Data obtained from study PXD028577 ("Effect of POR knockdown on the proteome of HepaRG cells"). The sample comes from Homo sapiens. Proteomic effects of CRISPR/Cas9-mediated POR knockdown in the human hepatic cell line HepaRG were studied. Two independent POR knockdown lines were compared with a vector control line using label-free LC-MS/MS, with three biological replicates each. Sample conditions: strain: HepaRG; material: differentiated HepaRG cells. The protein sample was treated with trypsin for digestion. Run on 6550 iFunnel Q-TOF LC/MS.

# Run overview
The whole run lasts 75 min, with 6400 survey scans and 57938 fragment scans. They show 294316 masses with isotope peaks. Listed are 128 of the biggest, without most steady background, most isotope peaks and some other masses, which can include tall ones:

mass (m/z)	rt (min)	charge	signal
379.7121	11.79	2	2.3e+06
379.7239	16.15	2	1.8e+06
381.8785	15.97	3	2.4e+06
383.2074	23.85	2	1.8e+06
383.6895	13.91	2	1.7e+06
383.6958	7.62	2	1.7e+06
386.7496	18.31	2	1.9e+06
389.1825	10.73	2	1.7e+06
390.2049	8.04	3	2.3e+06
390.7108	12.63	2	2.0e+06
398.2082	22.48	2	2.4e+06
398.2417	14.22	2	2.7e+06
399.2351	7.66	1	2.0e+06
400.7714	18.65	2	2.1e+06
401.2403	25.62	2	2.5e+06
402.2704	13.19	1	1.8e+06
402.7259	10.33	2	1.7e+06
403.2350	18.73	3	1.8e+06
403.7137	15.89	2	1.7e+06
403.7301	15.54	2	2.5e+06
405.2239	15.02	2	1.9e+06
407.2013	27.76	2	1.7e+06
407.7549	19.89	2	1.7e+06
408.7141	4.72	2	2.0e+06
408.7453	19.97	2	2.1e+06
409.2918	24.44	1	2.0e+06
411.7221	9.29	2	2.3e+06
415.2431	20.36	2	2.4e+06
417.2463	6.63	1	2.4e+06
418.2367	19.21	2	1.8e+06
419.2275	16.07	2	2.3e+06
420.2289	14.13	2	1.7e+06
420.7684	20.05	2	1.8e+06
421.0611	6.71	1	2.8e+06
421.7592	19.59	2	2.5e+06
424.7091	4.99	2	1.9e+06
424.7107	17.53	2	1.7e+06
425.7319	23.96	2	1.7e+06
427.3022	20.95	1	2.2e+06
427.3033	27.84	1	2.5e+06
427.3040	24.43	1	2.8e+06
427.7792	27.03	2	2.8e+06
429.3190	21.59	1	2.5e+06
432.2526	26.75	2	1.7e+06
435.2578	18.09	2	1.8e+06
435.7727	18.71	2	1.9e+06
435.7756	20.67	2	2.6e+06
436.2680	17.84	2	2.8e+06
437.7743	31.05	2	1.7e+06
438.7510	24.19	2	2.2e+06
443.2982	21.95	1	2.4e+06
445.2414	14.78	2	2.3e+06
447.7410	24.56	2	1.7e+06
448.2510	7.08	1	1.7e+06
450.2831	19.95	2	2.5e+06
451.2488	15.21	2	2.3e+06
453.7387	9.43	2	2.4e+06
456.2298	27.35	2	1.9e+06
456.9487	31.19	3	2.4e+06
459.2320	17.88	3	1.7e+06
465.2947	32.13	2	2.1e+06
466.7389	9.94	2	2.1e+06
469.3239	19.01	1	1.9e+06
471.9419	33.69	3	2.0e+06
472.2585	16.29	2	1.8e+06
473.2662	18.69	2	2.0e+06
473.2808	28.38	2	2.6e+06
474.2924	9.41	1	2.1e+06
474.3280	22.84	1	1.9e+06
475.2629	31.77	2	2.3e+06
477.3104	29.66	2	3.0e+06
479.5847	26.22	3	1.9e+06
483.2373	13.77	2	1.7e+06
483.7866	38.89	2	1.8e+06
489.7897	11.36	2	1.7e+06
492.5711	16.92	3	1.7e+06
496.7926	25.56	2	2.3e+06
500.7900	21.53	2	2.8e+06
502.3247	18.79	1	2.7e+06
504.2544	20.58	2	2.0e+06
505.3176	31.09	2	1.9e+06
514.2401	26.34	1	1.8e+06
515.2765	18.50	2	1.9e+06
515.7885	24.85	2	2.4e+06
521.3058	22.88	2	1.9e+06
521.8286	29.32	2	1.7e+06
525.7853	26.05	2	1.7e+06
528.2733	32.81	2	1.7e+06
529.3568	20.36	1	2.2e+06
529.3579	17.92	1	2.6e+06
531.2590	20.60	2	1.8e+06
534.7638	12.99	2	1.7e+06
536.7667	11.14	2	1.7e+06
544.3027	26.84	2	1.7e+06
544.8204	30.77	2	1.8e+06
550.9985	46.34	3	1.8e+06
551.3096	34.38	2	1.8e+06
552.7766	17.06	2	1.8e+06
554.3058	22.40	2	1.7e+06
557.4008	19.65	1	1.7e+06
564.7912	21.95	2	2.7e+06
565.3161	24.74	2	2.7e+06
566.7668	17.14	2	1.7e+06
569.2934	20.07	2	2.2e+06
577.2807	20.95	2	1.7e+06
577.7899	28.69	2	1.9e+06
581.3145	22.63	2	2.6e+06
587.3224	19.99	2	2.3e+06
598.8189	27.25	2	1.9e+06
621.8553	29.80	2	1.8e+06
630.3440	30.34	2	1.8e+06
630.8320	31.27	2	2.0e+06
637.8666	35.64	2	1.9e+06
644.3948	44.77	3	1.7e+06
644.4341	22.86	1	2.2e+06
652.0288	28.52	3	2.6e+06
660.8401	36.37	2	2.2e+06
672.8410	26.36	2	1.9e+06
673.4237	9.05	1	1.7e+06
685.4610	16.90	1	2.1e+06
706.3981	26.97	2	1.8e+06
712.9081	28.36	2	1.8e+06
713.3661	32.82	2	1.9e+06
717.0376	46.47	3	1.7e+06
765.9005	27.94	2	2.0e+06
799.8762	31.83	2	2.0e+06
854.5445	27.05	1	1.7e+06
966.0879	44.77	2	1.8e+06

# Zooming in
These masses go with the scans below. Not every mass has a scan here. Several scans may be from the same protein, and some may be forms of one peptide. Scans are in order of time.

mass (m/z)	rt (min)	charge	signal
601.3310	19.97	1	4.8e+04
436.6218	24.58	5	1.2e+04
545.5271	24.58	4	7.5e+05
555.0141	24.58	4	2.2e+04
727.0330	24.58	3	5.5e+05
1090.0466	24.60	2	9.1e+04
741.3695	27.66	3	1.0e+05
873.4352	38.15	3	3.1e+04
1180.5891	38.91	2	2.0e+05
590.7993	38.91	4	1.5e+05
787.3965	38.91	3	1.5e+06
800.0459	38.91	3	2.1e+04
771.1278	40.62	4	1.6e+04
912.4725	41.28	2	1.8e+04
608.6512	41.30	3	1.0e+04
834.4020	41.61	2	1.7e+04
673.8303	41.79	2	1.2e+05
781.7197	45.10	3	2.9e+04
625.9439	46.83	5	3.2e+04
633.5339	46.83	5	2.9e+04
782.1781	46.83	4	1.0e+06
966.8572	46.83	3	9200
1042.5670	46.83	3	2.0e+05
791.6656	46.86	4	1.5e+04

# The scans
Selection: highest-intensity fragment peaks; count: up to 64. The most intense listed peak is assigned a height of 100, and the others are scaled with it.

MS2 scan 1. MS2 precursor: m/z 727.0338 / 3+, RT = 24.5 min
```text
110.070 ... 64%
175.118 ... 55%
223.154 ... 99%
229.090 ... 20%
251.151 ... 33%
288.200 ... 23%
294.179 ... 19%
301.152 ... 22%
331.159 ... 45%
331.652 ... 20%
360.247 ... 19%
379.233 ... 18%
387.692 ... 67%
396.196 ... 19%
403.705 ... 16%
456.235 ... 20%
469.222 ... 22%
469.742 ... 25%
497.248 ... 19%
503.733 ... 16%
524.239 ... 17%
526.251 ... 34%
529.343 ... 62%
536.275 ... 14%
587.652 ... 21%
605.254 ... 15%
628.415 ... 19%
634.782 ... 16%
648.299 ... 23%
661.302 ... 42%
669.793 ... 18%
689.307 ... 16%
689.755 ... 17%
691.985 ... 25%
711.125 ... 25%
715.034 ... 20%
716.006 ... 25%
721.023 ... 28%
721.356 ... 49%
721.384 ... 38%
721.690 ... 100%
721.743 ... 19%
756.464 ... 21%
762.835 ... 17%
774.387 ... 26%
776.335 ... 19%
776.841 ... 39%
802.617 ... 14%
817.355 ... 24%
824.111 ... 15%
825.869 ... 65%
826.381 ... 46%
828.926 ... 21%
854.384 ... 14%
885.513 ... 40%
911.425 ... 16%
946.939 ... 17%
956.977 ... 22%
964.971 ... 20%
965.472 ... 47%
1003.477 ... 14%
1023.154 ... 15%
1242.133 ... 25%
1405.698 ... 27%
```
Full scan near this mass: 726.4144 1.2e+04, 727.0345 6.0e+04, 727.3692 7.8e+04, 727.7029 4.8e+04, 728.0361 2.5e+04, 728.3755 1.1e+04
Candidate: HIDSAHLYNNEEQVGLAIR (confident)
Fragment assignments:
ion	m/z
prec-17^3 M+1	721.69
a2	223.15
b7^2	387.69
b14^2	825.87
imm H	110.07
y5	529.34
y1	175.12
prec-17^3	721.36
b6^2	331.16
b6	661.30
y8	885.51
b9^2	526.25
b2	251.15
prec-18^3	721.02
y12	1405.70
b7	774.39
b14-17^2	817.36
y2	288.20
b8^2	469.22
y7	756.46
int NN	229.09
y17^2	964.97
y6	628.42
b13^2	776.34
b5	524.24
b15^2	854.38

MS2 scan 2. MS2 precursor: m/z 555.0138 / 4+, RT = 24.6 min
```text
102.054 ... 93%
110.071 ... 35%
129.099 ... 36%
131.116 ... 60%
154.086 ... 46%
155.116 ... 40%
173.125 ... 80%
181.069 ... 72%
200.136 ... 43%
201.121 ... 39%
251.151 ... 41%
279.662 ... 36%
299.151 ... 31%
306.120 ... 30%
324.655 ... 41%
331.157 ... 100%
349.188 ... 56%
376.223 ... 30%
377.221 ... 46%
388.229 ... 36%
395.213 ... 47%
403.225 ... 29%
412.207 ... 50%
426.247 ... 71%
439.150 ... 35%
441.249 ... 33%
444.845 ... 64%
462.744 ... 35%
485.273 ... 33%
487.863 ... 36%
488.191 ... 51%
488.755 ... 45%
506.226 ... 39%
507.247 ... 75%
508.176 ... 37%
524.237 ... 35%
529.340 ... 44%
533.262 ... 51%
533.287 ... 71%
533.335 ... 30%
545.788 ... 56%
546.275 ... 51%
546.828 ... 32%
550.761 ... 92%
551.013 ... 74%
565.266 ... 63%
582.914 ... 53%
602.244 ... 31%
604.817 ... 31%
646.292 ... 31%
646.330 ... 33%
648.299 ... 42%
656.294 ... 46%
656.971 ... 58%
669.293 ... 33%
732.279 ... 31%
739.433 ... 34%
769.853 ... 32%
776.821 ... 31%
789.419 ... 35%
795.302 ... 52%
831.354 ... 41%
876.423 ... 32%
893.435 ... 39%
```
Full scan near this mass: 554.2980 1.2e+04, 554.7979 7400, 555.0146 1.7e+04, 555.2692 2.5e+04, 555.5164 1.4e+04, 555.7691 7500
Candidate: no confident match

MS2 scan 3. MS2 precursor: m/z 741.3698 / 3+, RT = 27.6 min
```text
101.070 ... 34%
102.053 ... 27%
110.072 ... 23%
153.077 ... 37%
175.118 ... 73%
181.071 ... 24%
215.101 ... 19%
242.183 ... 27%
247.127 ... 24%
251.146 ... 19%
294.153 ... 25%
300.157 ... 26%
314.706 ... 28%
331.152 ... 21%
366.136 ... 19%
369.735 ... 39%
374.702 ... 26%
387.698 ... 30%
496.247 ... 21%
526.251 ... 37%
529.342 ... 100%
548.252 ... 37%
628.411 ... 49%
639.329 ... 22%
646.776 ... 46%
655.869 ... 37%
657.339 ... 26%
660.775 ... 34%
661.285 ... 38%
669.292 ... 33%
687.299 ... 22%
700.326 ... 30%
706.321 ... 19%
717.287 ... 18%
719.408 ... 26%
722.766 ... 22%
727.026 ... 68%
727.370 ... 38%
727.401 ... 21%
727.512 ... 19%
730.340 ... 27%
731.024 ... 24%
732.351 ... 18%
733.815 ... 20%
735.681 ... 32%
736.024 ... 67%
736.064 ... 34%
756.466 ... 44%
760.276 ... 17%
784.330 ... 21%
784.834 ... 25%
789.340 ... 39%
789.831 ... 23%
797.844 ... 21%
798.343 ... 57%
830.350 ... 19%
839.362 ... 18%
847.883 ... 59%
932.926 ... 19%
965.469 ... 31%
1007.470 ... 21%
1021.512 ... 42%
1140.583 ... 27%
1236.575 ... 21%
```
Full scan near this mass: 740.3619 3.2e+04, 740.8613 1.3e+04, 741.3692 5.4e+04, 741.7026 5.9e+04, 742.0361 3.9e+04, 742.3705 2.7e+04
Candidate: no confident match

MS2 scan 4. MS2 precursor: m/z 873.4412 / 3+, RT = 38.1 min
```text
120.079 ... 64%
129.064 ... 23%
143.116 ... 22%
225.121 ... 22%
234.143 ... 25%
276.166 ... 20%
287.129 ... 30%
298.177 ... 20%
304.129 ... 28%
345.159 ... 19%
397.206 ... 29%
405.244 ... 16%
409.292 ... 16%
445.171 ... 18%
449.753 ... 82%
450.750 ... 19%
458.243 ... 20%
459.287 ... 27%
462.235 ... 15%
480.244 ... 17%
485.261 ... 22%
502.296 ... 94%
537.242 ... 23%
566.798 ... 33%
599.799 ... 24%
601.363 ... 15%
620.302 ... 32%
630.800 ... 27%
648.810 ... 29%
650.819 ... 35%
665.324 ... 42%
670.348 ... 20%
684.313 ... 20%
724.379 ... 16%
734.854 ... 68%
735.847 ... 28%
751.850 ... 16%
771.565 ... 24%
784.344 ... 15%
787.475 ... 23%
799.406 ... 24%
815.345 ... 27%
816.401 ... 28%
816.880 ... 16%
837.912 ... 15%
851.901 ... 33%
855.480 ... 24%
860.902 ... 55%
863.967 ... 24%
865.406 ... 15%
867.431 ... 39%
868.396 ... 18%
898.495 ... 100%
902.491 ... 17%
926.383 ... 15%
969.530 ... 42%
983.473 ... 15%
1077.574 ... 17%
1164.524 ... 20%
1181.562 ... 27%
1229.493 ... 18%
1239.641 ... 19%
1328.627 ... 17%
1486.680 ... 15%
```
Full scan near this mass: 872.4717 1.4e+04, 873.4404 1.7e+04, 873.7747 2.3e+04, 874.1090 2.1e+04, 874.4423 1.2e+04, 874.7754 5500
Candidate: LNDGHFMPVLGFGTYAPAEVPK[Carbamyl]SK (possible); LNDGHFMPVLGFGTYAPAEVPKSK[Carbamyl] (unlikely)
The fragments leave the site open.
Fragment assignments for the first candidate:
ion	m/z
y8	898.50
y4	502.30
y8^2	449.75
b14-18^2	734.85
imm F	120.08
b16^2	860.90
y9	969.53
prec-18^3	867.43
b16-18^2	851.90
y10^2	566.80
int PAEV	397.21
b7	815.35
b11	1181.56
y2	234.14
b5	537.24
y9^2	485.26
b6	684.31
b11-17	1164.52
b12	1328.63
y17^2	902.49
y3	405.24
b15-17^2	816.88
b14	1486.68
y5	601.36

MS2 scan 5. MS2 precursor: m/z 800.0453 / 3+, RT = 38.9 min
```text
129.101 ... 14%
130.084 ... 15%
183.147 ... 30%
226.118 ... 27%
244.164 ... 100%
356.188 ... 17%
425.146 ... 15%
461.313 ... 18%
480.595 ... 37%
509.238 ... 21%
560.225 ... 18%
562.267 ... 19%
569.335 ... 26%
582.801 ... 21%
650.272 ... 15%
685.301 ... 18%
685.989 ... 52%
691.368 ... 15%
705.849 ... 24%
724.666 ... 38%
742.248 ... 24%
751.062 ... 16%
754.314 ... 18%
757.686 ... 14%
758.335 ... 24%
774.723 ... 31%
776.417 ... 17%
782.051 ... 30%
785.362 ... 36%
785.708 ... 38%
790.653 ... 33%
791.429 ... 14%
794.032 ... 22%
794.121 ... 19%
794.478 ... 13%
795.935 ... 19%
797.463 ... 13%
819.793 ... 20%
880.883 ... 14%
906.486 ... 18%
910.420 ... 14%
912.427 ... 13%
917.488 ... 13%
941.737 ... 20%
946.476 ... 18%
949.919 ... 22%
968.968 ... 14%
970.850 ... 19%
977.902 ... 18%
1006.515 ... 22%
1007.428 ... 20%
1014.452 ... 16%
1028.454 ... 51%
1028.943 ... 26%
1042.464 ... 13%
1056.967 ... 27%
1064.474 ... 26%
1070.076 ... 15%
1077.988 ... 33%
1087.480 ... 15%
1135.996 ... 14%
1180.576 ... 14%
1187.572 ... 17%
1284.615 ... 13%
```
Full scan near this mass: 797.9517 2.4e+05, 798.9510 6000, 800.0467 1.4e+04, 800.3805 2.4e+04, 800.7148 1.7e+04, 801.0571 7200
Candidate: no reliable match

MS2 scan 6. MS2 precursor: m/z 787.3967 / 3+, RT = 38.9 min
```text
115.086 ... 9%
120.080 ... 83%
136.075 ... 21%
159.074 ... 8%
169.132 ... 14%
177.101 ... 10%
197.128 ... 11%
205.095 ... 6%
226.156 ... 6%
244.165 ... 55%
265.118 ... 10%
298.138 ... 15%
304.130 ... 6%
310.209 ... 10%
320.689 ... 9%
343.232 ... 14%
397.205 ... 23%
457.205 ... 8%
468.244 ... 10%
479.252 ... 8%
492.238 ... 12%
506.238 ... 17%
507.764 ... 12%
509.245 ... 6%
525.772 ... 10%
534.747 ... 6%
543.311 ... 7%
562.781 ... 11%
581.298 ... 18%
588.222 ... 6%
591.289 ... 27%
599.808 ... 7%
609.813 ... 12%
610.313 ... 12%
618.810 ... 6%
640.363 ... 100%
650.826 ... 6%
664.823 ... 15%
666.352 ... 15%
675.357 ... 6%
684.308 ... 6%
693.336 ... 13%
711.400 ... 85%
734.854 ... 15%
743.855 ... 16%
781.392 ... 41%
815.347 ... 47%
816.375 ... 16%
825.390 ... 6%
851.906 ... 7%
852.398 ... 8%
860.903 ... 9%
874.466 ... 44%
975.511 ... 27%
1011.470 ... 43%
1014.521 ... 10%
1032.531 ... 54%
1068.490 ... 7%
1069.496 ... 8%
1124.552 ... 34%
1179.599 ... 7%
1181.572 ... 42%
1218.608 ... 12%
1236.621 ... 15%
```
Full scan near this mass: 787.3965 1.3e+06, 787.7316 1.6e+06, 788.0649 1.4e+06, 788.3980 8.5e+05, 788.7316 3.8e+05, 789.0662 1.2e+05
Candidate: LNDGHFMPVLGFGTYAPAEVPK (confident)
Fragment assignments:
ion	m/z
y6	640.36
y7	711.40
imm F	120.08
y2	244.17
y10	1032.53
b7	815.35
y8	874.47
b9	1011.47
b11	1181.57
prec-18^3	781.39
b10	1124.55
y9	975.51
b11^2	591.29
int PAEV	397.21
imm Y	136.08
y11-18^2	581.30
b9^2	506.24
b14^2	743.86
y12	1236.62
b14-18^2	734.85
int PAE	298.14
b12^2	664.82
y13-18^2	666.35
int PV-28	169.13
y3	343.23
b13^2	693.34
y12-18^2 M+1	610.31
y12-18^2	609.81
y12-18	1218.61
y10-18^2	507.76
b10^2	562.78
int PV	197.13
y10-18	1014.52
int GF-28	177.10
int TY	265.12
int PVL	310.21
y6^2	320.69
b16^2	860.90
b16-17^2	852.40
int GT	159.07
y9-18^2	479.25
y5	543.31
y11	1179.60
b16-18^2	851.91
b15^2	825.39
y12^2	618.81
b6	684.31
y2-18	226.16
y13^2	675.36
int GF	205.10

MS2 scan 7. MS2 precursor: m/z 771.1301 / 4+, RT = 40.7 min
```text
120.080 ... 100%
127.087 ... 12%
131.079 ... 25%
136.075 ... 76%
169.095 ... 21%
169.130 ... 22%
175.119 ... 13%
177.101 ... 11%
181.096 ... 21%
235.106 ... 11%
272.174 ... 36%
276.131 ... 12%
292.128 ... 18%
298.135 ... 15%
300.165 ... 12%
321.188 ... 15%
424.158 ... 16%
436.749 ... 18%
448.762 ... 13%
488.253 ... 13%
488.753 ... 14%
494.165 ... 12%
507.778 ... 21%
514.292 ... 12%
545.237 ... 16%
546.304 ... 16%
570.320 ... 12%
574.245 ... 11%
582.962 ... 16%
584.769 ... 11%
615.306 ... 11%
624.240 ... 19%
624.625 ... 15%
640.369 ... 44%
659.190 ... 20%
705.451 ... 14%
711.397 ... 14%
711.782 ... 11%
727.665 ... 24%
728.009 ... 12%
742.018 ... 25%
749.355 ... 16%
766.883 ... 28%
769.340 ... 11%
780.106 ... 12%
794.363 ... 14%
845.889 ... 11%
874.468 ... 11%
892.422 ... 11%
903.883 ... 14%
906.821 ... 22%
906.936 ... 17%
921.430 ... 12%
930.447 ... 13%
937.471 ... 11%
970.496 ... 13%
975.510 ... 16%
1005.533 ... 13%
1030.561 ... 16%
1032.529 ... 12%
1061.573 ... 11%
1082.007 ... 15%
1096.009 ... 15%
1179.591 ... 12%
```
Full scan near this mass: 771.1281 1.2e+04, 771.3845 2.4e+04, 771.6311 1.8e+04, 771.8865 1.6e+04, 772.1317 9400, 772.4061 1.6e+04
Candidate: YQC[Carbamidomethyl]VK[Carbamyl]LNDGHFMPVLGFGTYAPAEVPK (unlikely)
Fragment assignments:
ion	m/z
imm F	120.08
imm Y	136.08
y6	640.37
prec-17^4	766.88
b2	292.13
a3	424.16
b13^3	545.24
y9	975.51
b19-17^2	1096.01
int PAE	298.14
y9^2 M+1	488.75
y7	711.40
y9^2	488.25
y10	1032.53
y11	1179.59
y8	874.47

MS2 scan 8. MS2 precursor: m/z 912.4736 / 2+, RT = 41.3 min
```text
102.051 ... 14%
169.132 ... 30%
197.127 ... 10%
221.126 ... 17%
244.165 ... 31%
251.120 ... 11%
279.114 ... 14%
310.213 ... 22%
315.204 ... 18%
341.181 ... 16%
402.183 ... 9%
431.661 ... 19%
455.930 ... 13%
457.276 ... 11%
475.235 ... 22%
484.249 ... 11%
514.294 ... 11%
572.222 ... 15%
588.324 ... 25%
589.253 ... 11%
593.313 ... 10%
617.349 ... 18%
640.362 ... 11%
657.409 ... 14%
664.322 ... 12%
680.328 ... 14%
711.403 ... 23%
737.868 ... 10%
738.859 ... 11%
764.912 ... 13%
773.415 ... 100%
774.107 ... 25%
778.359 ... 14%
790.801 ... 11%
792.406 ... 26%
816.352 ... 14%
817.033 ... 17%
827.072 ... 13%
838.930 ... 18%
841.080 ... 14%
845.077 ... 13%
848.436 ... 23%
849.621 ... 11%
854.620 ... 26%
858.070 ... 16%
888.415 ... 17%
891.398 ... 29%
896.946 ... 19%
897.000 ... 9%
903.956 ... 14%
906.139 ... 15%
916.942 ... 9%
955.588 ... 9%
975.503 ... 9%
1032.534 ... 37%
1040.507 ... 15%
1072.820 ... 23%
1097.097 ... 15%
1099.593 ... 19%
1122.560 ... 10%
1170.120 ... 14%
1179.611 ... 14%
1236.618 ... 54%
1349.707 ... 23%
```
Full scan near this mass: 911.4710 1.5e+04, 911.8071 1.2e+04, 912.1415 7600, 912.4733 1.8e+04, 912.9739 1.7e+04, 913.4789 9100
Compared with scan 6, the neutral mass is about 536.24 Da lighter. Recurring here: scan 6's y2, y6, y7, y9, y10, y11 and y12. Moved by the same mass: that scan's b7 to 279.11 (b2 here), b9 to 475.24 (b4 here), b10 to 588.32 (b5 here).
Candidate: FMPVLGFGTYAPAEVPK (confident)
Fragment assignments:
ion	m/z
y15^2	773.42
y12	1236.62
y10	1032.53
y2	244.17
b7	792.41
b5	588.32
y7	711.40
y13	1349.71
b4	475.24
int PVL	310.21
y16^2	838.93
b2	279.11
y11	1179.61
prec-17^2	903.96
y15-17^2	764.91
a2	251.12
y6	640.36
y9	975.50

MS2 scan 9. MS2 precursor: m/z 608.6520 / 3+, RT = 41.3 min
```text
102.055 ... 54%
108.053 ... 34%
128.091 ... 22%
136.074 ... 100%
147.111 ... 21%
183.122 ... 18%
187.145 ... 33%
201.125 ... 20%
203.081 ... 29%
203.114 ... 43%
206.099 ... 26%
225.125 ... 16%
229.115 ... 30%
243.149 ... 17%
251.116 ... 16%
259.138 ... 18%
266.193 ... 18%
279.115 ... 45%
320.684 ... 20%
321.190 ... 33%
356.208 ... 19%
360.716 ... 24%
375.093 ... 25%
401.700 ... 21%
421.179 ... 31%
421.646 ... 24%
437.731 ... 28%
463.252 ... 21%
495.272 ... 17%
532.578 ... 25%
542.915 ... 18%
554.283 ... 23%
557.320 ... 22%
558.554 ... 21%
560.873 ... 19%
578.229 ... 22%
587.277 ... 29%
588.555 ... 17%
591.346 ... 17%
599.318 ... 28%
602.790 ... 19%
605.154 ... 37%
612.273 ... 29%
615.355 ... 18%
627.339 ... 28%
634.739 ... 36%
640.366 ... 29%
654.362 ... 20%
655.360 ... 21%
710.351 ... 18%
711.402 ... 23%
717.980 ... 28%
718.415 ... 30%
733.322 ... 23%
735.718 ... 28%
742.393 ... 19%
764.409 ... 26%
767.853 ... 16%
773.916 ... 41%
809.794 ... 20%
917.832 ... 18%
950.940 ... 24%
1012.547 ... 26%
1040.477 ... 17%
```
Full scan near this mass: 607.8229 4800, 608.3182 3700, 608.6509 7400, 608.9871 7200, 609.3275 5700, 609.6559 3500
Candidate: FMPVLGFGTYAPAEVPK (unlikely)
Fragment assignments:
ion	m/z
imm Y	136.07
imm E	102.06
b2	279.12
y6	640.37
y8^2	437.73
b6-18	627.34
y15-18^2	764.41
y7	711.40
y1	147.11
y6^2	320.68
y7^2	356.21
a2	251.12

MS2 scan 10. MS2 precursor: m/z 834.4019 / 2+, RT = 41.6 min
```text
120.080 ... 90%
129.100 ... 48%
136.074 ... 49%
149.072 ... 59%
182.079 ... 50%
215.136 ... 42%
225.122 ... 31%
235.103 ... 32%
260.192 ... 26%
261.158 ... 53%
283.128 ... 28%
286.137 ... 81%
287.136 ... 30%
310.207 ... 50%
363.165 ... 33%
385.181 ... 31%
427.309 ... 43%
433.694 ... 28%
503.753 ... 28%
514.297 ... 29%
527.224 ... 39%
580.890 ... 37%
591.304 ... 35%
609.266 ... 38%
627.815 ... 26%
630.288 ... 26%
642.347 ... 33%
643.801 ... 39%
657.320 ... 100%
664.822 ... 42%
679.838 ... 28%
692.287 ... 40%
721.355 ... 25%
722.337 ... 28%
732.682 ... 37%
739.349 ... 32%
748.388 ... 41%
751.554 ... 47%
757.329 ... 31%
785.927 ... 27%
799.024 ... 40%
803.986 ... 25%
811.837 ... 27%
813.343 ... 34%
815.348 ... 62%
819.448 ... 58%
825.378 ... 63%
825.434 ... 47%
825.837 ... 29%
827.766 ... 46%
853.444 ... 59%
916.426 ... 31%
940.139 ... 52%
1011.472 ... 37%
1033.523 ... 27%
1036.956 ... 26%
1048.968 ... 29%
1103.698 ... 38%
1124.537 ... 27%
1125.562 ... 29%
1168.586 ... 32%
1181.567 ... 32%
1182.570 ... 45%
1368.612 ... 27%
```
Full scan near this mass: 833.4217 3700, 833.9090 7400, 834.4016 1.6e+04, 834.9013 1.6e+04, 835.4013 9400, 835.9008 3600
Against scan 6, the neutral mass is about 692.38 Da lighter. The peaks in common include that scan's b7, b9, b10, b11 and b12^2. Moved by the same mass: that scan's y9 to 283.13 (y2 here).
Candidate: LNDGHFMPVLGFGTY (confident)
Fragment assignments:
ion	m/z
y6	657.32
imm F	120.08
prec-18^2	825.38
b7	815.35
y8	853.44
y1	182.08
imm Y	136.07
b11 M+1	1182.57
b12^2	664.82
b9	1011.47
int GFGT	363.17
b11	1181.57
int PVLGF	514.30
y2	283.13
b10	1124.54

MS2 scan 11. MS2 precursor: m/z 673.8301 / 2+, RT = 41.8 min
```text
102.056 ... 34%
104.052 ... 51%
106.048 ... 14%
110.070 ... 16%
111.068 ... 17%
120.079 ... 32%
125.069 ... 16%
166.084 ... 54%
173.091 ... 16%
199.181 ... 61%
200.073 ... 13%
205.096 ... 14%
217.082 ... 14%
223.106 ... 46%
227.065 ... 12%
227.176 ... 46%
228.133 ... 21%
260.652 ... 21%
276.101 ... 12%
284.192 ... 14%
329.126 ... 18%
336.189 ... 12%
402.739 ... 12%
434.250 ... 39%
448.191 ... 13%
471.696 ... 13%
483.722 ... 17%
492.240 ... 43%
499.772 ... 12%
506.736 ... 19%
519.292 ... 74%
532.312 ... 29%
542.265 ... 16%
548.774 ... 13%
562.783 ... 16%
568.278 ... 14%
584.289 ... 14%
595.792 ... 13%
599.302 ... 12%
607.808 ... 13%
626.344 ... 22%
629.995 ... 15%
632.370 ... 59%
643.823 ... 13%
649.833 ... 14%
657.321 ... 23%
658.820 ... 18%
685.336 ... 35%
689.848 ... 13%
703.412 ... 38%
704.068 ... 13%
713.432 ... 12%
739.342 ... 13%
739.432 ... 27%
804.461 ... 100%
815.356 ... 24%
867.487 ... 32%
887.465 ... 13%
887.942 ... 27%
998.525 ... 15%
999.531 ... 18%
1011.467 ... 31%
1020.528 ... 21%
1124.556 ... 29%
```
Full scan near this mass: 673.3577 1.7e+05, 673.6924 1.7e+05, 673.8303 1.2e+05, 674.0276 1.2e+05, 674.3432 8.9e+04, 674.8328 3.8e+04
Compared with scan 10, this peptide measures about 321.14 Da lighter. The peaks in common include scan 10's b7, b9 and b10. Shifted by that mass: scan 10's y8 to 532.31 (y5 here).
Candidate: LNDGHFMPVLGF (likely)
Fragment assignments:
ion	m/z
y1	166.08
imm M	104.05
y2	223.11
imm F	120.08
b9	1011.47
b10	1124.56
y5	532.31
b7	815.36
b2	228.13
imm H	110.07
b10^2	562.78
y2-18	205.10
b8-17^2	448.19
y3	336.19

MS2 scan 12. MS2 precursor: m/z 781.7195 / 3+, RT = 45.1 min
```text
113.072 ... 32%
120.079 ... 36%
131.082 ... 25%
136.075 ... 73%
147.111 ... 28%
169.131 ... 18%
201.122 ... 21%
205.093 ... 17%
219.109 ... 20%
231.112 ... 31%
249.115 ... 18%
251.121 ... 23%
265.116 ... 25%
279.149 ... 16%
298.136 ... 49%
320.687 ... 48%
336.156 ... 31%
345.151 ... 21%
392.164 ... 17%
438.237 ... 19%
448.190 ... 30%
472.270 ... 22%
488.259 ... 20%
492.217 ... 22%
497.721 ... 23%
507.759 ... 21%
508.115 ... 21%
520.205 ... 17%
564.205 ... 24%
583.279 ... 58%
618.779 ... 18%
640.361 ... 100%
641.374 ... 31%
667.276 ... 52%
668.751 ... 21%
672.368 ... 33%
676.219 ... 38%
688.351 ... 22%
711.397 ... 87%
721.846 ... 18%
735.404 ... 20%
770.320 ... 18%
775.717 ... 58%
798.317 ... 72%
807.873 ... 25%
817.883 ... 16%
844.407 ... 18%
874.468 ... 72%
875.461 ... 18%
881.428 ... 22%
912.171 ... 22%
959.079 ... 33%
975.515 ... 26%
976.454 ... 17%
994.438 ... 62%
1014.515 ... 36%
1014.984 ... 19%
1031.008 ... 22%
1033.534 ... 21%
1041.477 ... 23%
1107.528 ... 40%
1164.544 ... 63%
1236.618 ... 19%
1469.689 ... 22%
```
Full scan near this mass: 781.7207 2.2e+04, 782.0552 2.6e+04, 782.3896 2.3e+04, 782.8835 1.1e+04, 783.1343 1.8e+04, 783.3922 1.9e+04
Relative to scan 6, the neutral mass is about 17.03 Da lighter. The peaks in common include that scan's y6, y6^2, y7, y8, y9 and y12. Shifted by that mass, divided by the ion's charge: that scan's b6 to 667.28, b7 to 798.32, b9 to 994.44, b9^2 to 497.72, b10 to 1107.53.
Candidate: LN[Ammonia-loss]DGHFMPVLGFGTYAPAEVPK (likely)
Fragment assignments:
ion	m/z
y6	640.36
y7	711.40
imm Y	136.08
b7	798.32
y8	874.47
b11	1164.54
b9	994.44
prec-18^3	775.72
b6	667.28
a3	298.14
y6^2	320.69
b10	1107.53
imm F	120.08
y10-18	1014.52
int TYA	336.16
b8^2	448.19
y1	147.11
y9	975.52
b15-18^2	807.87
int TY	265.12
b20-18^2	1041.48
b9^2	497.72
y4	472.27
b14	1469.69
a5	492.22
y10-18^2	507.76
y9^2	488.26
y12	1236.62
a7	770.32
b5	520.21

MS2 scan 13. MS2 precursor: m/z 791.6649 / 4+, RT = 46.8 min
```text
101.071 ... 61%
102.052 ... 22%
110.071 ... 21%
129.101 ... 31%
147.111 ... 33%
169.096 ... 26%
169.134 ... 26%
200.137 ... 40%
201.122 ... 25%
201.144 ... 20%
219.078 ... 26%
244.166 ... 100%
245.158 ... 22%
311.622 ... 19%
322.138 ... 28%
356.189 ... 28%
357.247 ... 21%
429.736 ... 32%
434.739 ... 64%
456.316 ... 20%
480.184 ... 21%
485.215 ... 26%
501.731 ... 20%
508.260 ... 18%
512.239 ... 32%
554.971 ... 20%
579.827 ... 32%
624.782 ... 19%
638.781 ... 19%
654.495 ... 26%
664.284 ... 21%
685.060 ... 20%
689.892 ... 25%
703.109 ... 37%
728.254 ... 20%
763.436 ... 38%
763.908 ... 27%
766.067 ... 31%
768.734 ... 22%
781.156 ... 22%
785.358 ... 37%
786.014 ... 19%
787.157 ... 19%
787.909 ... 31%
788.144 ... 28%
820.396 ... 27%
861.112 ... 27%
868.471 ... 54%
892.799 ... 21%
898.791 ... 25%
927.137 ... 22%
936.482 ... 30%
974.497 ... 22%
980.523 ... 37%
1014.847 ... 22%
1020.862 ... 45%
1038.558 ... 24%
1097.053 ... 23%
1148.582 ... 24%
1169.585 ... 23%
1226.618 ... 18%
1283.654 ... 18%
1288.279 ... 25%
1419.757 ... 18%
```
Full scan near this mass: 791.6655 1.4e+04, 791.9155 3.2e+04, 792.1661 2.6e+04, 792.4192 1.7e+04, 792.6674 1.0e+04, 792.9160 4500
Candidate: NLQLDYVDLYLIHFPVSVKPGEEVIPK, carrying a calcium ion in place of two protons (+37.947 Da) at an undetermined site (possible)
Fragment assignments:
ion	m/z
y2	244.17
y8^2	434.74
imm Q	101.07
y8	868.47
a2	200.14
y14^2	763.44
y1	147.11
b19^3	766.07
y1-18	129.10
b24^3	936.48
b3	356.19
y13^2	689.89
b19^2	1148.58
y3	357.25
imm H	110.07
y15^3	554.97
y4	456.32
prec-18^4	787.16

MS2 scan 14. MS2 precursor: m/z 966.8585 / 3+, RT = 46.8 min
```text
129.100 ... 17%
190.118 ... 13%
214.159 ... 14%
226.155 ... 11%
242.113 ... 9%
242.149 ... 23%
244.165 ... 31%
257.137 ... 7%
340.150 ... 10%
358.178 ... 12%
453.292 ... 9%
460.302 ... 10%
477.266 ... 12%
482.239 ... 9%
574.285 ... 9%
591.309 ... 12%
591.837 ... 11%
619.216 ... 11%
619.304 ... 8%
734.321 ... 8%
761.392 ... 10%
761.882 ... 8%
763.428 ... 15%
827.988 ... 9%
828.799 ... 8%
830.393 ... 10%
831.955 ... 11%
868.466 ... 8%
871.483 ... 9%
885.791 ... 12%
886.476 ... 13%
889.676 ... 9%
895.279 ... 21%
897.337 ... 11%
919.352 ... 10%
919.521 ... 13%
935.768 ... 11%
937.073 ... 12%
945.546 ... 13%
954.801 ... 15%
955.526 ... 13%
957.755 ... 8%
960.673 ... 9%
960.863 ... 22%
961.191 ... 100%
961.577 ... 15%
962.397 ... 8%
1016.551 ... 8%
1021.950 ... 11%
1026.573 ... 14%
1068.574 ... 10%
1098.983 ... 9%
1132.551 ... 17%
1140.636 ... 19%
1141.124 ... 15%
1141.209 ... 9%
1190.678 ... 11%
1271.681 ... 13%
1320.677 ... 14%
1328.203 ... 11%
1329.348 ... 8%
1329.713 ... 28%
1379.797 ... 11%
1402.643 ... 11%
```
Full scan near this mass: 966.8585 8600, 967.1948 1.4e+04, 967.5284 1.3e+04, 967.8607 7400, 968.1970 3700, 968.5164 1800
Candidate: QLDYVDLYLIHFPVSVKPGEEVIPK (probable)
Fragment assignments:
ion	m/z
prec-17^3	961.19
y2	244.17
b2	242.15
prec-18^3	960.86
y20^2	1140.64
y14^2	763.43
a2	214.16
y18^2	1026.57
y23-17^2	1320.68
y23^3	886.48
b22^2	1271.68
a5	591.31
y15^2	831.96
y2-18	226.16
y11^2	591.84
b23^2	1328.20
b3-17	340.15
b7-17	830.39
b5	619.30
y8	868.47
b6	734.32

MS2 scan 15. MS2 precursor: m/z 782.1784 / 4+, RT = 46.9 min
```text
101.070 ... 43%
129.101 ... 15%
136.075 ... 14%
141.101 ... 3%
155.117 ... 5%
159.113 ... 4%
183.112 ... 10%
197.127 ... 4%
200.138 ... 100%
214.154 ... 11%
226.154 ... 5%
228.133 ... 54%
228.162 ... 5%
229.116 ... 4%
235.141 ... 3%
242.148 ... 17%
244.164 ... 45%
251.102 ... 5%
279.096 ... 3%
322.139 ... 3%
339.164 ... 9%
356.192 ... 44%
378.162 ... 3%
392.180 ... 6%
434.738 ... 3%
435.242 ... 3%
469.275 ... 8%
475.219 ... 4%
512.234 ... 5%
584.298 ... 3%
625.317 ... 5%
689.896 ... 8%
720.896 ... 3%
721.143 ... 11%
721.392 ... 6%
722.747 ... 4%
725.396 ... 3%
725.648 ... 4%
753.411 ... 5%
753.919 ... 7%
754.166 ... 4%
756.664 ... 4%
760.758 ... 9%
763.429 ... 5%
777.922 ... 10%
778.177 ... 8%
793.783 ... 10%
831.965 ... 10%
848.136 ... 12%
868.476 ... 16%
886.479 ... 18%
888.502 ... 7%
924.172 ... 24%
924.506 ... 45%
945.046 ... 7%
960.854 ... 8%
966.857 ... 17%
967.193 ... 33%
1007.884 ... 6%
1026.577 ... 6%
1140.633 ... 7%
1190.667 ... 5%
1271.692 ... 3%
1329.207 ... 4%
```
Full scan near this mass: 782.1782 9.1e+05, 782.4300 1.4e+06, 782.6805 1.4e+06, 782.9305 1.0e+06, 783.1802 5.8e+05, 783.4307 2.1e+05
Against scan 14, this peptide measures about 227.13 Da heavier. The two peak together, so the shorter may have broken off the longer in the ion source. Shared peaks include that scan's y2, y8, y14^2, y15^2, y18^2, y20^2 and y23^3. Moved by the same mass: that scan's b2 to 469.28 (b4 here).
Candidate: NLQLDYVDLYLIHFPVSVKPGEEVIPK (confident)
Fragment assignments:
ion	m/z
a2	200.14
b2	228.13
y2	244.16
y24^3 M+1	924.51
b3	356.19
imm Q	101.07
y25^3 M+1	967.19
y24^3	924.17
y23^3	886.48
y25^3	966.86
int LQ	242.15
y8	868.48
y1-18	129.10
imm Y	136.08
y22^3	848.14
int LQ-28	214.15
prec-17^4	777.92
y21^3	793.78
y15^2	831.97
y20^3	760.76
b3-17	339.16
prec-17^4 M+1	778.18
y13^2	689.90
b4	469.28
y16^2	888.50
y20^2	1140.63
y17^2	945.05
y18^2	1026.58
int LDY	392.18
int DY-28	251.10
y14^2	763.43
y2-18	226.15
b19^3	753.41
int PGEEV	512.23
int PGEEVI	625.32
y25^4 M+1	725.65
int PV	197.13
int LD	229.12
y23^2	1329.21
int DY	279.10
b5	584.30
y8^2 M+1	435.24
int DYV	378.16
y22^2	1271.69
y8^2	434.74
y25^4	725.40

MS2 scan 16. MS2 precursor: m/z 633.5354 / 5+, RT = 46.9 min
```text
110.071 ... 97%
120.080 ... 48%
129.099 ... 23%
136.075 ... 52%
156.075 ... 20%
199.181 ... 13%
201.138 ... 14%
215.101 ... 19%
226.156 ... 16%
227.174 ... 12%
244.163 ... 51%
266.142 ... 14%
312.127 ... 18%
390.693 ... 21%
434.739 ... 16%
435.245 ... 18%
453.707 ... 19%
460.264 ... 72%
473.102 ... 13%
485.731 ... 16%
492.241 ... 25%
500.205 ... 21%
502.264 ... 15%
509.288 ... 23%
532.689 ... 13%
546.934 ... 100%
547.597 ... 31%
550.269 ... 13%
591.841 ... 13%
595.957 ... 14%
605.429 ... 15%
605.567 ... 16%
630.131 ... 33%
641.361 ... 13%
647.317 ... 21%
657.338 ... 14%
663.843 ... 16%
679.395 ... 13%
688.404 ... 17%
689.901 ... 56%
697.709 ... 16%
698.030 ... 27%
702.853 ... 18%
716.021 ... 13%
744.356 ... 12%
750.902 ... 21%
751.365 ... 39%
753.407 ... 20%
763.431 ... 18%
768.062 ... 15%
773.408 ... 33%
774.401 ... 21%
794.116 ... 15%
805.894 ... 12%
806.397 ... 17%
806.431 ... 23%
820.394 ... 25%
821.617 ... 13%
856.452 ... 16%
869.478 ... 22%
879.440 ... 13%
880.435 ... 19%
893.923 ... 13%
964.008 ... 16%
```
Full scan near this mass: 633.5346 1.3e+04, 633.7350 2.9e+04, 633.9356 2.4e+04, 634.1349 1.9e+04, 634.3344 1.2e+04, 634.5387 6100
Candidate: no confident match

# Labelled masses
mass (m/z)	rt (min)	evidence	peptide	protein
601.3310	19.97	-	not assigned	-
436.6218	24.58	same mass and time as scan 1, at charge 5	HIDSAHLYNNEEQVGLAIR	AKR1C1 (or a close relative)
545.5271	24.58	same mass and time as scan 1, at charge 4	HIDSAHLYNNEEQVGLAIR	AKR1C1 (or a close relative)
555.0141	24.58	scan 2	not assigned	-
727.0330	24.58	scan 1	HIDSAHLYNNEEQVGLAIR	AKR1C1 (or a close relative)
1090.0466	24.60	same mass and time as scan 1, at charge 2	HIDSAHLYNNEEQVGLAIR	AKR1C1 (or a close relative)
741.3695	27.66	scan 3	not assigned	-
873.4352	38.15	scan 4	LNDGHFMPVLGFGTYAPAEVPK[Carbamyl]SK (site uncertain)	AKR1C1 (or a close relative)
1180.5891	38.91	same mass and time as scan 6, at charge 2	LNDGHFMPVLGFGTYAPAEVPK	AKR1C1 (or a close relative)
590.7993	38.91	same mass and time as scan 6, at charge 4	LNDGHFMPVLGFGTYAPAEVPK	AKR1C1 (or a close relative)
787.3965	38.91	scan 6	LNDGHFMPVLGFGTYAPAEVPK	AKR1C1 (or a close relative)
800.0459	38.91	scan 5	not assigned	-
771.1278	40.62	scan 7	YQC[Carbamidomethyl]VK[Carbamyl]LNDGHFMPVLGFGTYAPAEVPK (only a guess)	AKR1C1 (or a close relative), if the peptide is right
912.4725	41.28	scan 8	FMPVLGFGTYAPAEVPK	AKR1C1 (or a close relative)
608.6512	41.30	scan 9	FMPVLGFGTYAPAEVPK (only a guess)	AKR1C1 (or a close relative), if the peptide is right
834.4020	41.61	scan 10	LNDGHFMPVLGFGTY	AKR1C1 (or a close relative)
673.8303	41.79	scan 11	LNDGHFMPVLGF (uncertain)	AKR1C1 (or a close relative), if the peptide is right
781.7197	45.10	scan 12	LN[Ammonia-loss]DGHFMPVLGFGTYAPAEVPK (uncertain)	AKR1C1 (or a close relative), if the peptide is right
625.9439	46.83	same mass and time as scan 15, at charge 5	NLQLDYVDLYLIHFPVSVKPGEEVIPK	AKR1C1 (or a close relative)
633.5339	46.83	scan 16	not assigned	-
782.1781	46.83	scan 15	NLQLDYVDLYLIHFPVSVKPGEEVIPK	AKR1C1 (or a close relative)
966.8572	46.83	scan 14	QLDYVDLYLIHFPVSVKPGEEVIPK	AKR1C1 (or a close relative)
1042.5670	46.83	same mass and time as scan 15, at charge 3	NLQLDYVDLYLIHFPVSVKPGEEVIPK	AKR1C1 (or a close relative)
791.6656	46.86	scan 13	NLQLDYVDLYLIHFPVSVKPGEEVIPK plus a calcium ion in place of two protons (+37.947 Da), site not determined (only a guess)	AKR1C1 (or a close relative), if the peptide is right

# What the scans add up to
- Scans 1, 4, 6, 8, 10, 14 and 15: 7 peptides of Aldo-keto reductase family 1 member C1 (AKR1C1, Q04828). These scans cover residues 10-33, 48-66 and 105-131 of its 323 residues. Each could also come from a close relative. Scans 7, 9, 11, 12 and 13 may belong here too.